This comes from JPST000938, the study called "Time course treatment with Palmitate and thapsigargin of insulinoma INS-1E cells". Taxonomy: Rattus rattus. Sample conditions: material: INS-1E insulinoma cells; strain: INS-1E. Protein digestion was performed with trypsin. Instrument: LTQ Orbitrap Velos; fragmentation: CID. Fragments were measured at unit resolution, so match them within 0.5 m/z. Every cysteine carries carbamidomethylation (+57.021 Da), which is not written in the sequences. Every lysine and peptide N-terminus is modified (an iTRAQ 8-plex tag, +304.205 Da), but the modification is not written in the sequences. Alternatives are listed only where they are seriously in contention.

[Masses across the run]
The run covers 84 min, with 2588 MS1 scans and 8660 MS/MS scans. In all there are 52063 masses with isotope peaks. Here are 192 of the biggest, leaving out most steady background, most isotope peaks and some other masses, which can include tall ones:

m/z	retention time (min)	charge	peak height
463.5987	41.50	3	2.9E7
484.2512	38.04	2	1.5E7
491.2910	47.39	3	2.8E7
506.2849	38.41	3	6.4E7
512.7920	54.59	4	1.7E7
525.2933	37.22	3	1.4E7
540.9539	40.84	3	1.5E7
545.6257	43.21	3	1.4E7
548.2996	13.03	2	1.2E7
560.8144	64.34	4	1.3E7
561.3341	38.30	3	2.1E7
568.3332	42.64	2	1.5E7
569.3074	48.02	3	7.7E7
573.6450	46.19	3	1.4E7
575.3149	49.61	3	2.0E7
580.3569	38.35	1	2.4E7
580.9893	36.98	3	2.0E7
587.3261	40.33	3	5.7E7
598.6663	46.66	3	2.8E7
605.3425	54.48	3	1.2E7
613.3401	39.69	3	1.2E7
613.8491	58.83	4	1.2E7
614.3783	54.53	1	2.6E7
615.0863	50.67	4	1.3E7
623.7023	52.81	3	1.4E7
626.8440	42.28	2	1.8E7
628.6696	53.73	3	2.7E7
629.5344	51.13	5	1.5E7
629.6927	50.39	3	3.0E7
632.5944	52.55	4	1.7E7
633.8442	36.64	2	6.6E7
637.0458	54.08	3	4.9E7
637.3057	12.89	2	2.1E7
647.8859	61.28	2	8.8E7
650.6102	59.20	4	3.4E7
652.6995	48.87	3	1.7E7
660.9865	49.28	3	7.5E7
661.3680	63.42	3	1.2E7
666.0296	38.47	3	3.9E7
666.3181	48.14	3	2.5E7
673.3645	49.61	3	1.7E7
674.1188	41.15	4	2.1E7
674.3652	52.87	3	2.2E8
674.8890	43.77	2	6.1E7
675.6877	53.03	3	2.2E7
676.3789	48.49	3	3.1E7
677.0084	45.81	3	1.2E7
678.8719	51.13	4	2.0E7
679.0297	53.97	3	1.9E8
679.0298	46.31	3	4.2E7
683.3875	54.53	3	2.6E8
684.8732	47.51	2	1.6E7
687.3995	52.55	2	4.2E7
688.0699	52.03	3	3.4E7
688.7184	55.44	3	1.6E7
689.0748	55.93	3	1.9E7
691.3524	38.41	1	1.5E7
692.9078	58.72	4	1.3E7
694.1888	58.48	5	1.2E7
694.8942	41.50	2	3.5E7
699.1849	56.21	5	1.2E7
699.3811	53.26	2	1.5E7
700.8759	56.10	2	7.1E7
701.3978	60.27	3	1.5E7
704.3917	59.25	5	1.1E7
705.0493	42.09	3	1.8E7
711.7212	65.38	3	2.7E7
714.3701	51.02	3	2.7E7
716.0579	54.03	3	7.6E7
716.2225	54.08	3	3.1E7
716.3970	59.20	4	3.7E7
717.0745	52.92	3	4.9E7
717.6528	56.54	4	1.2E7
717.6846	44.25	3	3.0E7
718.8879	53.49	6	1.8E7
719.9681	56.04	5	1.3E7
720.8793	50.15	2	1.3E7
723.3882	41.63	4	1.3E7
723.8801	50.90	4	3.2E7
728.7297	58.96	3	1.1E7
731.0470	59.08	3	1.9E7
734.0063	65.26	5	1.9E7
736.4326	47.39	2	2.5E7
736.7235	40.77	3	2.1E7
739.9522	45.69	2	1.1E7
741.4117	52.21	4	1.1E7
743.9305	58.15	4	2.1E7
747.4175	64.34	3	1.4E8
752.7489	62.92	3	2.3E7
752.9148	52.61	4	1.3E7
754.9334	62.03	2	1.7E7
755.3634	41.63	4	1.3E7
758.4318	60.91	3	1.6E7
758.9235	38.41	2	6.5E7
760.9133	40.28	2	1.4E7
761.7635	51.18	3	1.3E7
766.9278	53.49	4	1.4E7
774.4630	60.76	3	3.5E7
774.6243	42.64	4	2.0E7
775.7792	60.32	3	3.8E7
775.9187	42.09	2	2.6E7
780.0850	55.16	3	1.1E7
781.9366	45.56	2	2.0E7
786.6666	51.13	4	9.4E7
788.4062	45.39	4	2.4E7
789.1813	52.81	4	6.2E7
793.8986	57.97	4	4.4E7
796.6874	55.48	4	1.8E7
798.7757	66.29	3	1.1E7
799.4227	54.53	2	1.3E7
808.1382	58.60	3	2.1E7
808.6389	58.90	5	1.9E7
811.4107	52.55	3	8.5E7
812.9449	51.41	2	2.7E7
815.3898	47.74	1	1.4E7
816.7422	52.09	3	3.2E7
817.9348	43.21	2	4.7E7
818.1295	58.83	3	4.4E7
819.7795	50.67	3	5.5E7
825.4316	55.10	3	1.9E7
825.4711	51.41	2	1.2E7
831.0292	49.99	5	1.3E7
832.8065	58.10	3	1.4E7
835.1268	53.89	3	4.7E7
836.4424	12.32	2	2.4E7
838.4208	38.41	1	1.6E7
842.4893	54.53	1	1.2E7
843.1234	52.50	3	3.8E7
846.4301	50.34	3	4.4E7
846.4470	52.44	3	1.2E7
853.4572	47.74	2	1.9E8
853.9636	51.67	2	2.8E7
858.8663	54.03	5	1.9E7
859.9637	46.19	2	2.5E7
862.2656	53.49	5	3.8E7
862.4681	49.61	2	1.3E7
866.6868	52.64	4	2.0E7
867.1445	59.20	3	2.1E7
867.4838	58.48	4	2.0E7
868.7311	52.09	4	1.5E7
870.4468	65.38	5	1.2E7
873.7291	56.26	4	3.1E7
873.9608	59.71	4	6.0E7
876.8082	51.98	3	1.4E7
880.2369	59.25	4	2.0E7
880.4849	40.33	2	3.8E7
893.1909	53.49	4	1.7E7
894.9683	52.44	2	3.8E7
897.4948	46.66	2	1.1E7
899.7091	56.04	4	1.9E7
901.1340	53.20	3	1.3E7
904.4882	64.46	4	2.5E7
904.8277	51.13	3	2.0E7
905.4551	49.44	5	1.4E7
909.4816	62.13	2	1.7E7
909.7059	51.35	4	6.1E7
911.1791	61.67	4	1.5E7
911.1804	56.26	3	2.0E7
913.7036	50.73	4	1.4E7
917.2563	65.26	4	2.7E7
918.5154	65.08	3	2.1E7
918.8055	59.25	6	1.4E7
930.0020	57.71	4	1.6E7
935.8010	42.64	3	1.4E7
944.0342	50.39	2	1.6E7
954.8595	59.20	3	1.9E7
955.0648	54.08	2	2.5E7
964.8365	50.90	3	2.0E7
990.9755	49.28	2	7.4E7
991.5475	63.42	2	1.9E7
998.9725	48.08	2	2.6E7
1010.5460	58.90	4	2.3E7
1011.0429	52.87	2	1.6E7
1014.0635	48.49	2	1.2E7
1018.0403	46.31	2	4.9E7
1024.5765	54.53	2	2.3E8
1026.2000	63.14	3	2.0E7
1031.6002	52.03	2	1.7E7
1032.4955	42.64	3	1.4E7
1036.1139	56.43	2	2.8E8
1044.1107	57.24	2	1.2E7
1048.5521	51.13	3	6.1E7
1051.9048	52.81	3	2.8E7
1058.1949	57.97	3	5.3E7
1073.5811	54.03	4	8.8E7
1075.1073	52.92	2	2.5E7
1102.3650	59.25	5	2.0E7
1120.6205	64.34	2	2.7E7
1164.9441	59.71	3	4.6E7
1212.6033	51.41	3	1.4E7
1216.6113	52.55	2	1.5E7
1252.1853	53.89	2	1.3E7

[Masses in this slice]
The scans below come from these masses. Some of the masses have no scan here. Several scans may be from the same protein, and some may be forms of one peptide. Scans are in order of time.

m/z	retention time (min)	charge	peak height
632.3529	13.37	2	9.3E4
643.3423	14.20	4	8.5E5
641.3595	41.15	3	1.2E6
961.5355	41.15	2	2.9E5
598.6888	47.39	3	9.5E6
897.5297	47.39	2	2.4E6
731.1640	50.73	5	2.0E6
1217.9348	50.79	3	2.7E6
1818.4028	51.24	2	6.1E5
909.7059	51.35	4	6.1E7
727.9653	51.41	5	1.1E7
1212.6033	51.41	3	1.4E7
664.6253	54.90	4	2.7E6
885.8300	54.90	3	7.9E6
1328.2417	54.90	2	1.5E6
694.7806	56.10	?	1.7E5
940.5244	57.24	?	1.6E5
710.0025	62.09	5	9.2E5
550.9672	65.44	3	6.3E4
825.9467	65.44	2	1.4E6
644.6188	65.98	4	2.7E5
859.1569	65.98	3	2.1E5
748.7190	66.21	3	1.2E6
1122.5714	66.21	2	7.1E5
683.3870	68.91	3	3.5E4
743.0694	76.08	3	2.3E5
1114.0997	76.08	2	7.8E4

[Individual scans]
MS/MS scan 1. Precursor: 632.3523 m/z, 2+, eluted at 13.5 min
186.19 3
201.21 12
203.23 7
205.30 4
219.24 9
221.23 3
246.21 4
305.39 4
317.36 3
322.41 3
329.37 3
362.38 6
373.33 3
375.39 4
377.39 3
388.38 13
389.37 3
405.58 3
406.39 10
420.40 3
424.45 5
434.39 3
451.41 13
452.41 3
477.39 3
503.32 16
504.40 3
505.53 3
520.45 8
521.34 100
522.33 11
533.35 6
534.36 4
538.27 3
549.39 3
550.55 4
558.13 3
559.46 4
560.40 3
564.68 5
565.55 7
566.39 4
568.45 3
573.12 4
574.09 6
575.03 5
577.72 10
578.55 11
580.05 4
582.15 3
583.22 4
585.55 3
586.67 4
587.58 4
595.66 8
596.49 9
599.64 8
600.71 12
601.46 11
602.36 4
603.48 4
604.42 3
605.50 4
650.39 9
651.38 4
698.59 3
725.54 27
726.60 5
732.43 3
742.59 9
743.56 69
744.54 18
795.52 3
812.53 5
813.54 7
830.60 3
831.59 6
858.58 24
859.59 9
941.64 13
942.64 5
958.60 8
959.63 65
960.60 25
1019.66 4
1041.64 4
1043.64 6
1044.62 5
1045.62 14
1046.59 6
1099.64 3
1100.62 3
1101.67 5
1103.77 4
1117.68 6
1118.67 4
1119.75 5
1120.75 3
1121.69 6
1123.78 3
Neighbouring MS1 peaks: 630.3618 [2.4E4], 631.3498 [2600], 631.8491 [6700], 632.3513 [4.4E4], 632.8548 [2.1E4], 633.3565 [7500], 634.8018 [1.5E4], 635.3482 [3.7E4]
Identified fragments: no ion series assigned
Sequence: no peptide assigned

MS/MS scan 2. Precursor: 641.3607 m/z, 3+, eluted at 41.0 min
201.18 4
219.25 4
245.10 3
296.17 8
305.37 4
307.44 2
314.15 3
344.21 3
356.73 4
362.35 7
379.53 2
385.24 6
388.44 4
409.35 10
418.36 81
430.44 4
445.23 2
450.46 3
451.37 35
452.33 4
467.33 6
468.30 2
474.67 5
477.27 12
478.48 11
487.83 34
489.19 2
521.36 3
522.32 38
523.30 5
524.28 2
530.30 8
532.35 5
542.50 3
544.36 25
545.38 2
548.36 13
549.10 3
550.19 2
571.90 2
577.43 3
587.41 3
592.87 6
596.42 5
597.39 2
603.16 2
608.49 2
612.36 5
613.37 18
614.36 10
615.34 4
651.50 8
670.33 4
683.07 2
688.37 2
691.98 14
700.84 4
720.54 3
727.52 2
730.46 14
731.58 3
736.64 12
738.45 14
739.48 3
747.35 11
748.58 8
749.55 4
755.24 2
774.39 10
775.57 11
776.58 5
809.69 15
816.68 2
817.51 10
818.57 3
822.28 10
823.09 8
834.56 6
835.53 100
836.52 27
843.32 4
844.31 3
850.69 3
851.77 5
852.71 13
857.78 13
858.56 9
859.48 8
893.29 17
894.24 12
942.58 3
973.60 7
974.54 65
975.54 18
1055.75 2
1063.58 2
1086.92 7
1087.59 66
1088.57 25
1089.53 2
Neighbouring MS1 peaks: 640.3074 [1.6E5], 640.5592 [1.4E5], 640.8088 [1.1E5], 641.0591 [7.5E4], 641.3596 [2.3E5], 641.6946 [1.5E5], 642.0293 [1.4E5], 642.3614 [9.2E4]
Identified fragments:
mz,ion
362.35,b1
418.36,y5^2+
451.37,y1
452.33,y1 isotope
487.83,b7^2+
522.32,y2
530.30,b3
532.35,y7^2+
544.36,b8^2+
592.87,b9^2+
613.37,b4-H2O
651.50,y3
691.98,b11-H2O^2+
730.46,b5
731.58,b5 isotope
736.64,b12^2+
738.45,y4
739.48,y4 isotope
817.51,y5-H2O
835.53,y5
836.52,y5 isotope
974.54,b7
975.54,b7 isotope
1063.58,y7
1087.59,b8
1088.57,b8 isotope
Sequence: GPATVEDLPSEAK
Estimated probability: 99%

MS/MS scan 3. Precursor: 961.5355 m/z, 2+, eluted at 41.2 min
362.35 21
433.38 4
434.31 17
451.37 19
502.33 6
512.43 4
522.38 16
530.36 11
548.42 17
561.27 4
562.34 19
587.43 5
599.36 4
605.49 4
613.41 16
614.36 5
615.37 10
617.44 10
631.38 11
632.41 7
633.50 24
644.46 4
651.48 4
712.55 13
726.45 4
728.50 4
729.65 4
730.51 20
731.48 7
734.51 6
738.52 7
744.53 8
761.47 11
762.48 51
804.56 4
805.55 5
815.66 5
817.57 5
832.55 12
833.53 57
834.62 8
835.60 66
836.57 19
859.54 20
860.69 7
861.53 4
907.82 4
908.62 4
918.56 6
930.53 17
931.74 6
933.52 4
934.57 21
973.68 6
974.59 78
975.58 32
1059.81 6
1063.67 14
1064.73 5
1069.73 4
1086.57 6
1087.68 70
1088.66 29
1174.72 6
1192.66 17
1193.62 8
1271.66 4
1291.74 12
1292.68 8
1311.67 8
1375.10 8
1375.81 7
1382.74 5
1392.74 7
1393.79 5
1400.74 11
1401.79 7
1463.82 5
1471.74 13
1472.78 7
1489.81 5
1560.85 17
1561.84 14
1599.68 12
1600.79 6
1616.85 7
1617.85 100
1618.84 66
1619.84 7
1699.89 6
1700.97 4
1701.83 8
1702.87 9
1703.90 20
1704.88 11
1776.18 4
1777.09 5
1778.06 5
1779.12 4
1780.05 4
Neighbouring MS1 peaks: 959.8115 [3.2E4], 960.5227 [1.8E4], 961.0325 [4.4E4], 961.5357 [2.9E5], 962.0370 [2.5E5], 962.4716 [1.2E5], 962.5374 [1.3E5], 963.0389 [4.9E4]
Same neutral mass as scan 2, at another charge and at about the same time. Shared peaks include scan 2's b7, b8, y1, y2, y3, y4, y5 and y7.
Identified fragments:
mz,ion
362.35,b1
433.38,y1-H2O
434.31,y1-NH3
451.37,y1
502.33,a3
512.43,b3-H2O
522.38,y2
530.36,b3
613.41,b4-H2O
631.38,b4
633.50,y3-H2O
651.48,y3
712.55,b5-H2O
730.51,b5
731.48,b5 isotope
738.52,y4
817.57,y5-H2O
835.60,y5
836.57,y5 isotope
859.54,b6
860.69,b6 isotope
930.53,y6-H2O
974.59,b7
975.58,b7 isotope
1063.67,y7
1064.73,y7 isotope
1069.73,b8-H2O
1087.68,b8
1088.66,b8 isotope
1174.72,y8-H2O
1192.66,y8
1193.62,y8 isotope
1271.66,b10
1291.74,y9
1292.68,y9 isotope
1375.81,y10-NH3
1382.74,b11-H2O
1392.74,y10
1393.79,y10 isotope
1400.74,b11
1401.79,b11 isotope
1463.82,y11
1471.74,b12
1472.78,b12 isotope
1560.85,y12
1561.84,y12 isotope
Sequence: GPATVEDLPSEAK
Estimated probability: 99%

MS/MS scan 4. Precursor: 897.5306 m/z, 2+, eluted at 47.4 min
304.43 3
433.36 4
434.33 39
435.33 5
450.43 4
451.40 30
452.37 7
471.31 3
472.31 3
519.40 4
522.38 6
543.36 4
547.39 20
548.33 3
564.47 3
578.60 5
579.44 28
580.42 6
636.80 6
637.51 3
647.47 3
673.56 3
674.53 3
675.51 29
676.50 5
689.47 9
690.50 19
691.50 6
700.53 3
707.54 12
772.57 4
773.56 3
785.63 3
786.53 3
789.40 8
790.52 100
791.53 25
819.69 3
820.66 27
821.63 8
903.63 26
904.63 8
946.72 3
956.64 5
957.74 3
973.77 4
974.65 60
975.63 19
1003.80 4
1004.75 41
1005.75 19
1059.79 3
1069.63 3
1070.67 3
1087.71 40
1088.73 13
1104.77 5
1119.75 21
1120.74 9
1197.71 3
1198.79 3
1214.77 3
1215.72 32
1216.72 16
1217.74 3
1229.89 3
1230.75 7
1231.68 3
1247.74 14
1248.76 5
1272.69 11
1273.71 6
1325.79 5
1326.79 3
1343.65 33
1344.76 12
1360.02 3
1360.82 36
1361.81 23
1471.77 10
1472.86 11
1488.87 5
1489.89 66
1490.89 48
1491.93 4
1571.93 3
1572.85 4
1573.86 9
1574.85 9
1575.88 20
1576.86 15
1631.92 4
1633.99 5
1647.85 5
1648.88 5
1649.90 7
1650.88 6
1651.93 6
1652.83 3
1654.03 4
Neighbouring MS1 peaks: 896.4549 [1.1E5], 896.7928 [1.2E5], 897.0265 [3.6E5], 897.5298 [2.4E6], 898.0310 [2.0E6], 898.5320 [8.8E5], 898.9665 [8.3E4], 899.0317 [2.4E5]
Identified fragments:
mz,ion
433.36,y1-H2O
434.33,b1
435.33,b1 isotope
451.40,y1
452.37,y1 isotope
519.40,a2
522.38,y2
547.39,b2
548.33,b2 isotope
579.44,y3
580.42,y3 isotope
647.47,a3
675.51,b3
676.50,b3 isotope
689.47,y4-H2O
690.50,y4-NH3
691.50,y4-NH3 isotope
707.54,y4
772.57,b4-H2O
790.52,b4
791.53,b4 isotope
820.66,y5
821.63,y5 isotope
903.63,b5
904.63,b5 isotope
956.64,b6-H2O
974.65,b6
975.63,b6 isotope
1004.75,y7
1005.75,y7 isotope
1069.63,b7-H2O
1070.67,b7-NH3
1087.71,b7
1088.73,b7 isotope
1119.75,y8
1120.74,y8 isotope
1197.71,b8-H2O
1215.72,b8
1216.72,b8 isotope
1229.89,y9-H2O
1230.75,y9-NH3
1231.68,y9-NH3 isotope
1247.74,y9
1248.76,y9 isotope
1272.69,b9
1273.71,b9 isotope
1325.79,b10-H2O
1343.65,b10
1344.76,b10 isotope
1360.82,y10
1361.81,y10 isotope
Sequence: ELQDLALQGAK
Estimated probability: 99%

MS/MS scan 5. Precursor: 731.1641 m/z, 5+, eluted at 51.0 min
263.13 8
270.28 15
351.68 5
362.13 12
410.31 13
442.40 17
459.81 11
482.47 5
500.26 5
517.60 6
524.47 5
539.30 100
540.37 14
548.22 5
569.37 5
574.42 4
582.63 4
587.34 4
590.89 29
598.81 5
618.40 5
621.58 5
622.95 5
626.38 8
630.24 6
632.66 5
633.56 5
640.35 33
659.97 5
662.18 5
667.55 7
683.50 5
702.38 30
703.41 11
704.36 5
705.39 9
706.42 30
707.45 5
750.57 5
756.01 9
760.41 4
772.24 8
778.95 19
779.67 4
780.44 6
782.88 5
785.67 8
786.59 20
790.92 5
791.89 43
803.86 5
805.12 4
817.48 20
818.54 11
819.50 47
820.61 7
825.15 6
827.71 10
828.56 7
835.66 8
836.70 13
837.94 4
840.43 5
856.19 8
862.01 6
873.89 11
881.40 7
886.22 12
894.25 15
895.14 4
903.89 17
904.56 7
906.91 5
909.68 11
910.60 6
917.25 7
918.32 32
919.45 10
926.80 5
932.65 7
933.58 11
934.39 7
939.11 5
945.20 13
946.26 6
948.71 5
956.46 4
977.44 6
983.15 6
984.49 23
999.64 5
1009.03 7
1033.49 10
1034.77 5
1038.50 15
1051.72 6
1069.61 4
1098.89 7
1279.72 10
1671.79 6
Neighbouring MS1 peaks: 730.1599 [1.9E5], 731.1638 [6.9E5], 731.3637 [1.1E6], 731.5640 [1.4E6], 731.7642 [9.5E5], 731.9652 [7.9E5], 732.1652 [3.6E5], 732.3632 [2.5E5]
Identified fragments:
mz,ion
270.28,y5^2+
410.31,b6^2+
442.40,y4
459.81,b7^2+
539.30,y5
540.37,y5 isotope
590.89,b9^2+
640.35,b10^2+
702.38,y6
703.41,y6 isotope
706.42,b5
707.45,b5 isotope
791.89,y18^3+
817.48,y7
818.54,y7 isotope
819.50,b6
820.61,b6 isotope
873.89,y20^3+
894.25,y15^2+
904.56,y8
918.32,b7
919.45,b7 isotope
933.58,b13^2+
945.20,y22^3+
1033.49,b8
1051.72,y9
1279.72,b10
Sequence: SGDAAIVDM[+15.9949]VPGKPM[+31.9898]CVESFSDYPPLGR
Estimated probability: 80%

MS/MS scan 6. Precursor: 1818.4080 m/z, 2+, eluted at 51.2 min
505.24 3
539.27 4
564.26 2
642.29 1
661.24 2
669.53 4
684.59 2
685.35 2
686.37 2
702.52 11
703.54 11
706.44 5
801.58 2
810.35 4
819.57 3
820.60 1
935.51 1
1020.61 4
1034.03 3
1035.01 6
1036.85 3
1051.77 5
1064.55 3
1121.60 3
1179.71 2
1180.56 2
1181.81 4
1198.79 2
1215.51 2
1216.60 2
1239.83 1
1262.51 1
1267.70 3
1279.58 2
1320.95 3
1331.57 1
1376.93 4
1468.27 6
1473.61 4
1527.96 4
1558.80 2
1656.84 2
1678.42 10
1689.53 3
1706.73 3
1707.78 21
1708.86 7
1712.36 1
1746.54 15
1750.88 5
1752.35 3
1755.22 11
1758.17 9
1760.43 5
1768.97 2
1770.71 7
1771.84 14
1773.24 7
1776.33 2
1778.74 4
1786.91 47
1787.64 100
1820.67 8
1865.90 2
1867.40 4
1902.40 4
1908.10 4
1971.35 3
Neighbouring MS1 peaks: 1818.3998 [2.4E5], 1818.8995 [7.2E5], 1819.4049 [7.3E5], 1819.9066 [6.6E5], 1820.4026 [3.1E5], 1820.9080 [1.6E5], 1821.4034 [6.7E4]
Identified fragments:
mz,ion
539.27,y5
564.26,b3
684.59,y6-H2O
702.52,y6
706.44,b5
801.58,b6-H2O
819.57,b6
820.60,b6 isotope
1051.77,y9
1267.70,y11
1279.58,b10
1376.93,b11
Sequence: SGDAAIVDM[+15.9949]VPGKPM[+15.9949]CVESFSDYPPLGR
Estimated probability: 90%

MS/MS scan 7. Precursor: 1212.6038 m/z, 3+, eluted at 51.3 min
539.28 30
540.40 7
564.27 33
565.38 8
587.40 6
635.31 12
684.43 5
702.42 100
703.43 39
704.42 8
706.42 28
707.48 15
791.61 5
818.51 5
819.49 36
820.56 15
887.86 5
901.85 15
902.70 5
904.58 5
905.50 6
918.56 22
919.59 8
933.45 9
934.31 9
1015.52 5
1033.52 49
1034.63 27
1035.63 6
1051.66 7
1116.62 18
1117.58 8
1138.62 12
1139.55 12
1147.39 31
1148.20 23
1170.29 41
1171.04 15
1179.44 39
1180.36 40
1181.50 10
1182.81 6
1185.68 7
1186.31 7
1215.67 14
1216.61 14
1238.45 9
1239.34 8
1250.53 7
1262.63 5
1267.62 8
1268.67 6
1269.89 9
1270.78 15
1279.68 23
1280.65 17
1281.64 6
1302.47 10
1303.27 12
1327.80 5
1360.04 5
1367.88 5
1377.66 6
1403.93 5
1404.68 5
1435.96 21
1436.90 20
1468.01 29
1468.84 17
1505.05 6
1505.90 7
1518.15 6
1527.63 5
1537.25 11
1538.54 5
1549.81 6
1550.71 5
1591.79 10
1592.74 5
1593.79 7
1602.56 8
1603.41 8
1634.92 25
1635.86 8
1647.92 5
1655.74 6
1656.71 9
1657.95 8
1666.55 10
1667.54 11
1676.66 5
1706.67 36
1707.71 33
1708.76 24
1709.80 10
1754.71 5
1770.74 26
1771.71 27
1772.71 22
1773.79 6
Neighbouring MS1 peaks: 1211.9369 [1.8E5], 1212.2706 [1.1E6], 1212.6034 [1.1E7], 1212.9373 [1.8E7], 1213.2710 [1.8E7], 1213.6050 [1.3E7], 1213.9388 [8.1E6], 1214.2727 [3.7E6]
The same neutral mass as scan 6, in a different charge state and at about the same time. Recurring here: that scan's b3, b5, b6, b10, y5, y6, y9 and y11.
Identified fragments:
mz,ion
539.28,y5
540.40,y5 isotope
564.27,b3
565.38,b3 isotope
635.31,b4
684.43,y6-H2O
702.42,y6
703.43,y6 isotope
706.42,b5
707.48,b5 isotope
819.49,b6
820.56,b6 isotope
904.58,y8
918.56,b7
919.59,b7 isotope
933.45,b13^2+
1015.52,b8-H2O
1033.52,b8
1034.63,b8 isotope
1051.66,y9
1138.62,y10
1170.29,y18-H2O^2+
1179.44,y18^2+
1250.53,y11-NH3
1267.62,y11
1268.67,y11 isotope
1279.68,b10
1280.65,b10 isotope
1302.47,y20^2+
1468.01,b22^2+
1537.25,y25^2+
1655.74,y14-H2O
1656.71,y14-NH3
1770.74,y15
1771.71,y15 isotope
Sequence: SGDAAIVDM[+15.9949]VPGKPM[+15.9949]CVESFSDYPPLGR
Estimated probability: 99%

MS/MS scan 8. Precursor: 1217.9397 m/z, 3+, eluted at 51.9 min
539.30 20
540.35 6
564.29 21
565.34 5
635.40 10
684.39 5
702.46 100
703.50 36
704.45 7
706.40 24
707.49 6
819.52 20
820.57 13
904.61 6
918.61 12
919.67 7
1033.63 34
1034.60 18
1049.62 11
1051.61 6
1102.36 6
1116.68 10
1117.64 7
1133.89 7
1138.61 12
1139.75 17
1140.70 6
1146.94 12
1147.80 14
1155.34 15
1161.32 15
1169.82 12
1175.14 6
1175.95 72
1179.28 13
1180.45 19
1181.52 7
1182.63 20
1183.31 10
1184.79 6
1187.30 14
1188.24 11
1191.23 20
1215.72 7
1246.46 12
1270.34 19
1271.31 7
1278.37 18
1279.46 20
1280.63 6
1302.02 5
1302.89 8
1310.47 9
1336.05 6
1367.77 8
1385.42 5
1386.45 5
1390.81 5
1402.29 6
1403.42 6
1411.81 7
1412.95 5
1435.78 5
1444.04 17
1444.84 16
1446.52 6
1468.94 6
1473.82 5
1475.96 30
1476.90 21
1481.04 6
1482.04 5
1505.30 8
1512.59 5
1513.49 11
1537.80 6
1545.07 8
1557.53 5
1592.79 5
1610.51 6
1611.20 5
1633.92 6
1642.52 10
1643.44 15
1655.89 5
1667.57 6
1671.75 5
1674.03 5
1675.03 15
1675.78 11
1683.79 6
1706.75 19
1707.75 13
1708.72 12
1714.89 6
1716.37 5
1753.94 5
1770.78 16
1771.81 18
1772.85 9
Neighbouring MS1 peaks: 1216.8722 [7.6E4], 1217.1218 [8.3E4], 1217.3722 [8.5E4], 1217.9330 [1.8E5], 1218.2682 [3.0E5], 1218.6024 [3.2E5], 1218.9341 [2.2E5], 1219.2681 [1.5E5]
Identified fragments:
mz,ion
539.30,y5
540.35,y5 isotope
564.29,b3
565.34,b3 isotope
635.40,b4
702.46,y6
703.50,y6 isotope
706.40,b5
707.49,b5 isotope
819.52,b6
820.57,b6 isotope
904.61,y8
918.61,b7
919.67,b7 isotope
1033.63,b8
1034.60,b8 isotope
1051.61,y9
1138.61,y10 or y17^2+
1180.45,b9
1181.52,b9 isotope
1187.30,y18^2+
1310.47,y20^2+
1367.77,y21^2+
1473.82,y23^2+
1475.96,b22^2+
1545.07,y25^2+
1557.53,b23^2+
1671.75,y14-H2O
Sequence: SGDAAIVDM[+15.9949]VPGKPM[+31.9898]CVESFSDYPPLGR
Estimated probability: 35%

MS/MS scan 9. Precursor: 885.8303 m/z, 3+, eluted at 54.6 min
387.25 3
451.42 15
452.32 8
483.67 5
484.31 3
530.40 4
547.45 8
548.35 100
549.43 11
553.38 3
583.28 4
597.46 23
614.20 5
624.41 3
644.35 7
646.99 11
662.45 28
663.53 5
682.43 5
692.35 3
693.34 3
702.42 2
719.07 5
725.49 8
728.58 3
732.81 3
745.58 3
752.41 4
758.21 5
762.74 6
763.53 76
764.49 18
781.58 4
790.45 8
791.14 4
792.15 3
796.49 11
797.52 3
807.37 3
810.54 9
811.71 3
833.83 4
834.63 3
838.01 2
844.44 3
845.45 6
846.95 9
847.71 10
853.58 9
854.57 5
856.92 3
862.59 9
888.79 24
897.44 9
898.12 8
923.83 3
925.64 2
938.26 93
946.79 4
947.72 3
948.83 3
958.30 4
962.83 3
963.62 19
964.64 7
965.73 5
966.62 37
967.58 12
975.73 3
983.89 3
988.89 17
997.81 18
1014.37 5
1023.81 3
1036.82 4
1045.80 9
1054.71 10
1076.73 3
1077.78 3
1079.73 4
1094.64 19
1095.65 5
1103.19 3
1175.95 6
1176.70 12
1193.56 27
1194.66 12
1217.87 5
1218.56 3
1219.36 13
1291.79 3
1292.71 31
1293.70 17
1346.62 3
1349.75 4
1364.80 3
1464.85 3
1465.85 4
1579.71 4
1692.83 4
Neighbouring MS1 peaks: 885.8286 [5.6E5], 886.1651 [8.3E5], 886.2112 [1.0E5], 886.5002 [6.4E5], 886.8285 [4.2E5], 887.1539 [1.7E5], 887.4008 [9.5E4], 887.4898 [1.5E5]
Identified fragments:
mz,ion
451.42,y1
530.40,y2-H2O
548.35,y2
549.43,y2 isotope
553.38,b2
597.46,b9^2+
624.41,b3
646.99,b10^2+
662.45,y3
663.53,y3 isotope
682.43,y10^2+
725.49,b4
745.58,y4-H2O
763.53,y4
764.49,y4 isotope
790.45,b13^2+
796.49,b5
797.52,b5 isotope
838.01,b14-H2O^2+
846.95,b14^2+
853.58,b6
854.57,b6 isotope
862.59,y5
888.79,b15-H2O^2+
897.44,b15^2+
938.26,b16-H2O^2+
963.62,y6
964.64,y6 isotope
966.62,b7
967.58,b7 isotope
997.81,b17^2+
1045.80,b18-H2O^2+
1054.71,b18^2+
1076.73,y7
1094.64,b8
1095.65,b8 isotope
1176.70,b9-NH3
1292.71,b10
1293.70,b10 isotope
1349.75,b11
1464.85,b12
Sequence: FTATAGIQVVGDDLTVTNPK
Estimated probability: 99%

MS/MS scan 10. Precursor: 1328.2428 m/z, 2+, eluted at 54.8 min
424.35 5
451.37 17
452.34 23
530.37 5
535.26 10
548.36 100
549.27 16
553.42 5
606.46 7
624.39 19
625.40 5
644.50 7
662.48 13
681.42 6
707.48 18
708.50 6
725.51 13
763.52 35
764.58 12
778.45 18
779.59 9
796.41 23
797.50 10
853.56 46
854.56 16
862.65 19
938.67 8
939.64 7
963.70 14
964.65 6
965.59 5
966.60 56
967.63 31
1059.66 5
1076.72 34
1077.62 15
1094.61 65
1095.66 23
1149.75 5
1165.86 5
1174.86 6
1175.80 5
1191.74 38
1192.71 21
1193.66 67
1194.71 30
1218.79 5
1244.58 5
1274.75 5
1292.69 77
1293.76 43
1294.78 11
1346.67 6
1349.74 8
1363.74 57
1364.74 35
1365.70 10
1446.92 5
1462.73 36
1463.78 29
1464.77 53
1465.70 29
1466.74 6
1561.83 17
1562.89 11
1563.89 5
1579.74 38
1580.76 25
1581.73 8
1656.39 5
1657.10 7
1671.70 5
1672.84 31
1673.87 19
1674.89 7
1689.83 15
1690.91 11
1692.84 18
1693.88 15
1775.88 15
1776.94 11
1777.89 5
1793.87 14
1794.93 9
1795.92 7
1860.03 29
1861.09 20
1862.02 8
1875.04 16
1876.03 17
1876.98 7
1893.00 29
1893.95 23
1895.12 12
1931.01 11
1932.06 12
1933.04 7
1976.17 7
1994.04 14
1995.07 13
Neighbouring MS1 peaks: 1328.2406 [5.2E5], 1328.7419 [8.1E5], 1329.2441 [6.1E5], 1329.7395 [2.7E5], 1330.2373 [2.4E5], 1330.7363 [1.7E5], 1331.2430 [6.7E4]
The same neutral mass as scan 9, in a different charge state and at about the same time. Recurring here: that scan's b12, y1, y2, y3, y4, y5, y6 and y7.
Identified fragments:
mz,ion
424.35,a1
451.37,y1
452.34,b1
530.37,y2-H2O
535.26,b2-H2O
548.36,y2
549.27,y2 isotope
553.42,b2
606.46,b3-H2O
624.39,b3
625.40,b3 isotope
644.50,y3-H2O
662.48,y3
707.48,b4-H2O
708.50,b4-H2O isotope
725.51,b4
763.52,y4
764.58,y4 isotope
778.45,b5-H2O
779.59,b5-H2O isotope
796.41,b5
797.50,b5 isotope
853.56,b6
854.56,b6 isotope
862.65,y5
938.67,a7
963.70,y6
964.65,y6 isotope
966.60,b7
967.63,b7 isotope
1059.66,y7-NH3
1076.72,y7
1094.61,b8
1095.66,b8 isotope
1165.86,a9
1191.74,y8
1192.71,y8 isotope
1193.66,b9
1194.71,b9 isotope
1274.75,b10-H2O
1292.69,b10
1293.76,b10 isotope
1346.67,y10-NH3
1349.74,b11
1363.74,y10
1364.74,y10 isotope
1446.92,b12-H2O
1462.73,y11
1463.78,y11 isotope
1464.77,b12
1465.70,b12 isotope
1561.83,y12 or b13-H2O
1579.74,b13
1580.76,b13 isotope
1689.83,y13
1690.91,y13 isotope
1692.84,b14
1693.88,b14 isotope
1775.88,b15-H2O
1793.87,b15
1794.93,b15 isotope
1860.03,y15
1861.09,y15 isotope
1875.04,b16-H2O
1893.00,b16
1893.95,b16 isotope
1931.01,y16
1932.06,y16 isotope
1976.17,b17-H2O
1994.04,b17
1995.07,b17 isotope
Sequence: FTATAGIQVVGDDLTVTNPK
Estimated probability: 99%

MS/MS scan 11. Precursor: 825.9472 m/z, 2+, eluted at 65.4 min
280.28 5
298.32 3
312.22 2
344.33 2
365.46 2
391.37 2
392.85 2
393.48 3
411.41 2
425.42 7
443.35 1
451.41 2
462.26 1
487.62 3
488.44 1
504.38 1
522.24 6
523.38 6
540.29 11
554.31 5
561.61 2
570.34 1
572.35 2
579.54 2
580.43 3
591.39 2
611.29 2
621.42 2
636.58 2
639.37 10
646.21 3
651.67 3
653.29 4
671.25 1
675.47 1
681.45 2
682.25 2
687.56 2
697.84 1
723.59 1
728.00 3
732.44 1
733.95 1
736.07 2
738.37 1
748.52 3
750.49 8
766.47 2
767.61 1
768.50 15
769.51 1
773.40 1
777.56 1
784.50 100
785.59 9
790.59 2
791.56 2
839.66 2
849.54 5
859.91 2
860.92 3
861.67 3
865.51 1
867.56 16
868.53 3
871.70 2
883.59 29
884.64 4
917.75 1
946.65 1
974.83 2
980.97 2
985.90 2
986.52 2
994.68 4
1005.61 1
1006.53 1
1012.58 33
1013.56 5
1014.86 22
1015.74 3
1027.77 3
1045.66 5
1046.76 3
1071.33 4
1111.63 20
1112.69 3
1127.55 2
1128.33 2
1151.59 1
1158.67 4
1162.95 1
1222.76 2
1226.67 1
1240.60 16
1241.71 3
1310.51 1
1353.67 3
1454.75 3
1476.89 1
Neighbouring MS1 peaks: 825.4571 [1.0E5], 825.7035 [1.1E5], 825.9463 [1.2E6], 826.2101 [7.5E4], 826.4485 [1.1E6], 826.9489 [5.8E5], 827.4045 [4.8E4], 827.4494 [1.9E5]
Identified fragments:
mz,ion
487.62,y5^2+
Sequence: SMGPAHWEK
Estimated probability: 90%

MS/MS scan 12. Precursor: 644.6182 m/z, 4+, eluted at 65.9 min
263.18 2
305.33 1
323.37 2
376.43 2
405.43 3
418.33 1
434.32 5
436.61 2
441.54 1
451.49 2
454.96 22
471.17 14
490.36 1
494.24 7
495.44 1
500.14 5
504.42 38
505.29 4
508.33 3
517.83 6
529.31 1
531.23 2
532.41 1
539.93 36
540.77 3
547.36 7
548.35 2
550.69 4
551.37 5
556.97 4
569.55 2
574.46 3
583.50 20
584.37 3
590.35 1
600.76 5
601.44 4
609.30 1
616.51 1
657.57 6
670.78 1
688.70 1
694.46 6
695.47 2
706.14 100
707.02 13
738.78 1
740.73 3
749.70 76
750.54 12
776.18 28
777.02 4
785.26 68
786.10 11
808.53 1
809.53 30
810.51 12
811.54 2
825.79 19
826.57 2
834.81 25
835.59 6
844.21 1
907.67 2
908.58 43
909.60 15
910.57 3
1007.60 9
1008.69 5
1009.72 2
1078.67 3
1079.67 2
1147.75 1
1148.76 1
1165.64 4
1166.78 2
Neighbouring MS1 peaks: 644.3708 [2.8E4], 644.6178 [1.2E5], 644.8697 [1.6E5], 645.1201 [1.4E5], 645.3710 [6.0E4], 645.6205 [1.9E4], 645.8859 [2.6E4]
Identified fragments:
mz,ion
323.37,y3^2+
451.49,y1
454.96,b5^2+
471.17,y10^3+
504.42,b6^2+
508.33,y2
539.93,b7^2+
547.36,b2
548.35,b2 isotope
583.50,b8^2+
657.57,y9^2+
694.46,b3
695.47,b3 isotope
706.14,y10^2+
749.70,y11^2+
776.18,y12-H2O^2+
785.26,y12^2+
809.53,b4
810.51,b4 isotope
825.79,y13-H2O^2+
834.81,y13^2+
908.58,b5
1007.60,b6
1008.69,b6 isotope
1078.67,b7
1079.67,b7 isotope
1165.64,b8
1166.78,b8 isotope
Sequence: ELFDVVASPLVDDLIHGK
Estimated probability: 99%

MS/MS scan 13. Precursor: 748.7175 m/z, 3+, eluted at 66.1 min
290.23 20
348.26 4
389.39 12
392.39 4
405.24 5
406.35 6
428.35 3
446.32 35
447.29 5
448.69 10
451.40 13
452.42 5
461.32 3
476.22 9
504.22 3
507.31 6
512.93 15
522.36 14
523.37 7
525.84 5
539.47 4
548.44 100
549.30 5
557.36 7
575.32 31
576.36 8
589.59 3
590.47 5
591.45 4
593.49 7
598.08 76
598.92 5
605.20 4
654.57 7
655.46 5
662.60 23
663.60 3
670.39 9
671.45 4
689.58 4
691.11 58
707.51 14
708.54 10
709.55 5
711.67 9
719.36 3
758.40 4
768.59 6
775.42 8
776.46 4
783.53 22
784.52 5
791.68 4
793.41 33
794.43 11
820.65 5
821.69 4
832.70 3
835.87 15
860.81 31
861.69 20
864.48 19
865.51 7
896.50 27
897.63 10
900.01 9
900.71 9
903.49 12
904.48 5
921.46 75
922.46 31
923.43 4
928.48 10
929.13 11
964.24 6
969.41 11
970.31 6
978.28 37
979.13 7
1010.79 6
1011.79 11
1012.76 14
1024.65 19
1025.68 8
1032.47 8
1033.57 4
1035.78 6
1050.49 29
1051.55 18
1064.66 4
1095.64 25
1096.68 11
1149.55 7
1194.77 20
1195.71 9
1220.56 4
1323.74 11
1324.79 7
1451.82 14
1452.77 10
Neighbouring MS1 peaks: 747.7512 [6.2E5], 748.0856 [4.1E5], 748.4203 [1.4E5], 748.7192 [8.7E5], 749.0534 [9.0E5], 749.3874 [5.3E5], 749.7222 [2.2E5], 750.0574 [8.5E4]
Identified fragments:
mz,ion
290.23,y2
389.39,y3
406.35,b1
428.35,y4-H2O
446.32,y4
447.29,y4 isotope
461.32,y8^2+
507.31,b2
512.93,b6^2+
525.84,y9^2+
548.44,b7^2+
557.36,y5-H2O
575.32,y5
576.36,y5 isotope
598.08,b8^2+
662.60,b9^2+
670.39,b3
671.45,b3 isotope
691.11,b10^2+
775.42,y6-H2O
783.53,b4
784.52,b4 isotope
793.41,y6
794.43,y6 isotope
835.87,b12^2+
864.48,y7
865.51,y7 isotope
896.50,b5
897.63,b5 isotope
900.01,b13^2+
903.49,y8-H2O
921.46,y8
922.46,y8 isotope
928.48,b14^2+
978.28,b15^2+
1024.65,b6
1025.68,b6 isotope
1032.47,y9-H2O
1033.57,y9-H2O isotope
1050.49,y9
1051.55,y9 isotope
1095.64,b7
1096.68,b7 isotope
1149.55,y10
1194.77,b8
1195.71,b8 isotope
1220.56,y11
1323.74,b9
1324.79,b9 isotope
1451.82,b11
1452.77,b11 isotope
Sequence: TTYILQAVEGAW[+31.9898]EGVDR
Estimated probability: 90%

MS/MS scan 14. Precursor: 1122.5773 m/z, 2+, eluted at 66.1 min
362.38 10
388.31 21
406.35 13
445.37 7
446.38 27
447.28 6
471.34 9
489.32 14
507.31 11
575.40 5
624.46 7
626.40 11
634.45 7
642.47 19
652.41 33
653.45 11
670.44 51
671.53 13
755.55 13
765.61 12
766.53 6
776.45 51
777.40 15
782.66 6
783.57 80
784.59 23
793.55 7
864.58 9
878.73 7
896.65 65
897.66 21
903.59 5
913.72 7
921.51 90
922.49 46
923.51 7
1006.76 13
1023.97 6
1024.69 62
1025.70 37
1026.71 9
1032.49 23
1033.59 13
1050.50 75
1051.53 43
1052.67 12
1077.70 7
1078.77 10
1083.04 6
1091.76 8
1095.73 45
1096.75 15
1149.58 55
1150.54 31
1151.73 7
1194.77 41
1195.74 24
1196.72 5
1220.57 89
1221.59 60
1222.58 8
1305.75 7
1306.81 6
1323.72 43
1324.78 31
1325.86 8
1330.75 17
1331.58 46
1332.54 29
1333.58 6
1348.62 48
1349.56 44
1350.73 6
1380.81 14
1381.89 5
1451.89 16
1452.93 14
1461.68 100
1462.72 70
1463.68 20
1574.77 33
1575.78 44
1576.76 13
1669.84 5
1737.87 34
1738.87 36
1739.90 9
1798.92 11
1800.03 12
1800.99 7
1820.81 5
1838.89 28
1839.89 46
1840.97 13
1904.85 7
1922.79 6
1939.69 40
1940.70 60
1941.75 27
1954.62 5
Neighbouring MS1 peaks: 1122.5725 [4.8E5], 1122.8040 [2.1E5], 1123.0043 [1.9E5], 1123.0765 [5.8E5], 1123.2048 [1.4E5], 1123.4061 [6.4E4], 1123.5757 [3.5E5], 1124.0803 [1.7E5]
The same neutral mass as scan 13, in a different charge state and at about the same time. Shared peaks include scan 13's b11, y4, y6, y7, y8, y9, y10 and y11.
Identified fragments:
mz,ion
406.35,b1
446.38,y4
447.28,y4 isotope
489.32,b2-H2O
507.31,b2
642.47,a3
652.41,b3-H2O
653.45,b3-H2O isotope
670.44,b3
671.53,b3 isotope
755.55,a4
765.61,b4-H2O
783.57,b4
784.59,b4 isotope
793.55,y6
864.58,y7
878.73,b5-H2O
896.65,b5
897.66,b5 isotope
903.59,y8-H2O
921.51,y8
922.49,y8 isotope
1006.76,b6-H2O
1024.69,b6
1025.70,b6 isotope
1032.49,y9-H2O
1033.59,y9-H2O isotope
1050.50,y9
1051.53,y9 isotope
1077.70,b7-H2O
1078.77,b7-NH3
1095.73,b7
1096.75,b7 isotope
1149.58,y10
1150.54,y10 isotope
1194.77,b8
1195.74,b8 isotope
1220.57,y11
1221.59,y11 isotope
1305.75,b9-H2O
1323.72,b9
1324.78,b9 isotope
1330.75,y12-H2O
1348.62,y12
1349.56,y12 isotope
1380.81,b10
1381.89,b10 isotope
1451.89,b11
1452.93,b11 isotope
1461.68,y13
1462.72,y13 isotope
1574.77,y14
1669.84,b12
1737.87,y15
1738.87,y15 isotope
1798.92,b13
1800.03,b13 isotope
1820.81,y16-H2O
1838.89,y16
Sequence: TTYILQAVEGAW[+31.9898]EGVDR
Estimated probability: 90%

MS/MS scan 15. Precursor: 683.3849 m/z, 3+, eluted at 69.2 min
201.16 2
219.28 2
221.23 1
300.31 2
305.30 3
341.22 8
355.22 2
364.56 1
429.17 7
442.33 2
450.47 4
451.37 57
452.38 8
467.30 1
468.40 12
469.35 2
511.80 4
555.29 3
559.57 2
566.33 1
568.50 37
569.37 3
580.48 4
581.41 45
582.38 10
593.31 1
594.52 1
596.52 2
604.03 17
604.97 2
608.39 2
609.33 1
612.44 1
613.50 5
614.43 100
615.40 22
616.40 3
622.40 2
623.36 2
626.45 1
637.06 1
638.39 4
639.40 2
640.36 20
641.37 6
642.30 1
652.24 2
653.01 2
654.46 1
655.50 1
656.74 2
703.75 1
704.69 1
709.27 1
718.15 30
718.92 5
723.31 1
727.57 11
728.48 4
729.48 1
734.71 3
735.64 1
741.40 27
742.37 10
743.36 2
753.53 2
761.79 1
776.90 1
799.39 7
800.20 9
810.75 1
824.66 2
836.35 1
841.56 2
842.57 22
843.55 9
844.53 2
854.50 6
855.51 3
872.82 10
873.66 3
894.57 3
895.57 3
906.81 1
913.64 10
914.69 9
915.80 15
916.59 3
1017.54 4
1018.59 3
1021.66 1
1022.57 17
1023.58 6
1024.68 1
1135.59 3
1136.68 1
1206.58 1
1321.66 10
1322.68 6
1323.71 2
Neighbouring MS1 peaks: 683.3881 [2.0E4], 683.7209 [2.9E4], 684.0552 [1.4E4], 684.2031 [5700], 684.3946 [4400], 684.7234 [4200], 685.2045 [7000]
Identified fragments:
mz,ion
451.37,y1
452.38,y1 isotope
468.40,b1
469.35,b1 isotope
511.80,b6^2+
568.50,b7^2+
581.41,b2
582.38,b2 isotope
604.03,b8^2+
614.43,y2
615.40,y2 isotope
718.15,b10^2+
727.57,y3
728.48,y3 isotope
734.71,y10^2+
799.39,b11^2+
842.57,y4
843.55,y4 isotope
894.57,b5
913.64,y5
1022.57,b6
1023.58,b6 isotope
1135.59,b7
1136.68,b7 isotope
1321.66,b9
1322.68,b9 isotope
Sequence: YITPDQLADLYK
Estimated probability: 99%

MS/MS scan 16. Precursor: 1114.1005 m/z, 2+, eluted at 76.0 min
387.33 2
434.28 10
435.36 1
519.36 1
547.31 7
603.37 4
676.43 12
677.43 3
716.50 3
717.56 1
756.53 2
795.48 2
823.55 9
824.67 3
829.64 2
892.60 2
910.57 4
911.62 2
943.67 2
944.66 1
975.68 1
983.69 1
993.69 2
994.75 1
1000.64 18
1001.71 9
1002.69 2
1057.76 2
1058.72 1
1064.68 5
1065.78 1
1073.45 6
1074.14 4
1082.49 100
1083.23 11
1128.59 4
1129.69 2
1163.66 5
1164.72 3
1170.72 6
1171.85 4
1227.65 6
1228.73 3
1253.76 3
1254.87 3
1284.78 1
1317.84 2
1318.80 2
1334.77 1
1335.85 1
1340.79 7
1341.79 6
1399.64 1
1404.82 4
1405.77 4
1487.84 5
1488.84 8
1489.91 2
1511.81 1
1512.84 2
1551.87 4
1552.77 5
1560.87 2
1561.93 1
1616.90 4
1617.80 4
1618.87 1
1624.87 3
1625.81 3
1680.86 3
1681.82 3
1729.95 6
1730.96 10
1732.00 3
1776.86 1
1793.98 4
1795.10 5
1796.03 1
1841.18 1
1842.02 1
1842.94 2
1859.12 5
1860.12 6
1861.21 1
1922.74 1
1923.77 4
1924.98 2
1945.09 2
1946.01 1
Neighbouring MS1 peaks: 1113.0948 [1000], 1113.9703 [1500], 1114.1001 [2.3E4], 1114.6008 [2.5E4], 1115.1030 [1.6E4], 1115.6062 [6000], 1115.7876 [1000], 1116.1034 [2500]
Identified fragments:
mz,ion
387.33,y3
434.28,b1
435.36,b1 isotope
547.31,b2
603.37,y5
676.43,b3
677.43,b3 isotope
716.50,y6
717.56,y6 isotope
823.55,b4
824.67,b4 isotope
892.60,b5-H2O
910.57,b5
911.62,b5 isotope
943.67,y8
944.66,y8 isotope
1000.64,y9
1001.71,y9 isotope
1128.59,b7
1129.69,b7 isotope
1170.72,y11
1171.85,y11 isotope
1227.65,b8
1228.73,b8 isotope
1317.84,y12
1318.80,y12 isotope
1404.82,y13
1405.77,y13 isotope
1511.81,b11
1512.84,b11 isotope
1551.87,y14
1624.87,b12
1625.81,b12 isotope
1680.86,y15
1681.82,y15 isotope
1793.98,y16
1795.10,y16 isotope
Sequence: ELEFSM[+15.9949]AVGNLISELVR
Estimated probability: 99%

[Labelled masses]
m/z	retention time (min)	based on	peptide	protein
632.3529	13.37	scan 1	unlabelled	-
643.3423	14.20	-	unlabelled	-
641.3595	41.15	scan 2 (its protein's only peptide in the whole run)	GPATVEDLPSEAK	Gipc2 (rests on one peptide)
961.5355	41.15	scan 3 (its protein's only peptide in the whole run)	GPATVEDLPSEAK	Gipc2 (rests on one peptide)
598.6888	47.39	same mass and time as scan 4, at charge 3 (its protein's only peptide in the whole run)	ELQDLALQGAK	Chga (rests on one peptide)
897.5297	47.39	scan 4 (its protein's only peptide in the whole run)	ELQDLALQGAK	Chga (rests on one peptide)
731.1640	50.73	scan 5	SGDAAIVDM[+15.9949]VPGKPM[+31.9898]CVESFSDYPPLGR (uncertain)	Eef1a1, if the peptide is right
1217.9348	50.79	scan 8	SGDAAIVDM[+15.9949]VPGKPM[+31.9898]CVESFSDYPPLGR (only a guess)	Eef1a1, if the peptide is right
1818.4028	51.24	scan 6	SGDAAIVDM[+15.9949]VPGKPM[+15.9949]CVESFSDYPPLGR	Eef1a1
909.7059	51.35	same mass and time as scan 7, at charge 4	SGDAAIVDM[+15.9949]VPGKPM[+15.9949]CVESFSDYPPLGR	Eef1a1
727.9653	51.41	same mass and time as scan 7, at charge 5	SGDAAIVDM[+15.9949]VPGKPM[+15.9949]CVESFSDYPPLGR	Eef1a1
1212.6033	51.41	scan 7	SGDAAIVDM[+15.9949]VPGKPM[+15.9949]CVESFSDYPPLGR	Eef1a1
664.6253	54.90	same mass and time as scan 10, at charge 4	FTATAGIQVVGDDLTVTNPK	Eno1
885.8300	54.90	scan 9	FTATAGIQVVGDDLTVTNPK	Eno1
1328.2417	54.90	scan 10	FTATAGIQVVGDDLTVTNPK	Eno1
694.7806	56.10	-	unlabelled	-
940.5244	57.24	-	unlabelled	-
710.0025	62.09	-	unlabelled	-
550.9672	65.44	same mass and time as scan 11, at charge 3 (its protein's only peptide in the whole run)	SMGPAHWEK	Fam98a (rests on one peptide)
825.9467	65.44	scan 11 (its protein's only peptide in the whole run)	SMGPAHWEK	Fam98a (rests on one peptide)
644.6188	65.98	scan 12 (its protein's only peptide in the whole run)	ELFDVVASPLVDDLIHGK	Kif23 (rests on one peptide)
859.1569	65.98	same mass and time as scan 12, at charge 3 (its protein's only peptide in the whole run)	ELFDVVASPLVDDLIHGK	Kif23 (rests on one peptide)
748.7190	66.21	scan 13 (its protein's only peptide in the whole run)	TTYILQAVEGAW[+31.9898]EGVDR	Ascc2 (rests on one peptide)
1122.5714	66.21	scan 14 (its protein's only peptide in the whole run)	TTYILQAVEGAW[+31.9898]EGVDR	Ascc2 (rests on one peptide)
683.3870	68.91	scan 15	YITPDQLADLYK	Eno1
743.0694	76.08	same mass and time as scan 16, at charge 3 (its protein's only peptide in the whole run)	ELEFSM[+15.9949]AVGNLISELVR	Cul9 (rests on one peptide)
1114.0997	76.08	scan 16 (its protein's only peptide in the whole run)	ELEFSM[+15.9949]AVGNLISELVR	Cul9 (rests on one peptide)

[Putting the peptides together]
- Scans 9, 10 and 15: 2 peptides of Alpha-enolase (Eno1, P04764, Rattus norvegicus). These scans cover residues 270-281 and 307-326 of its 434 residues.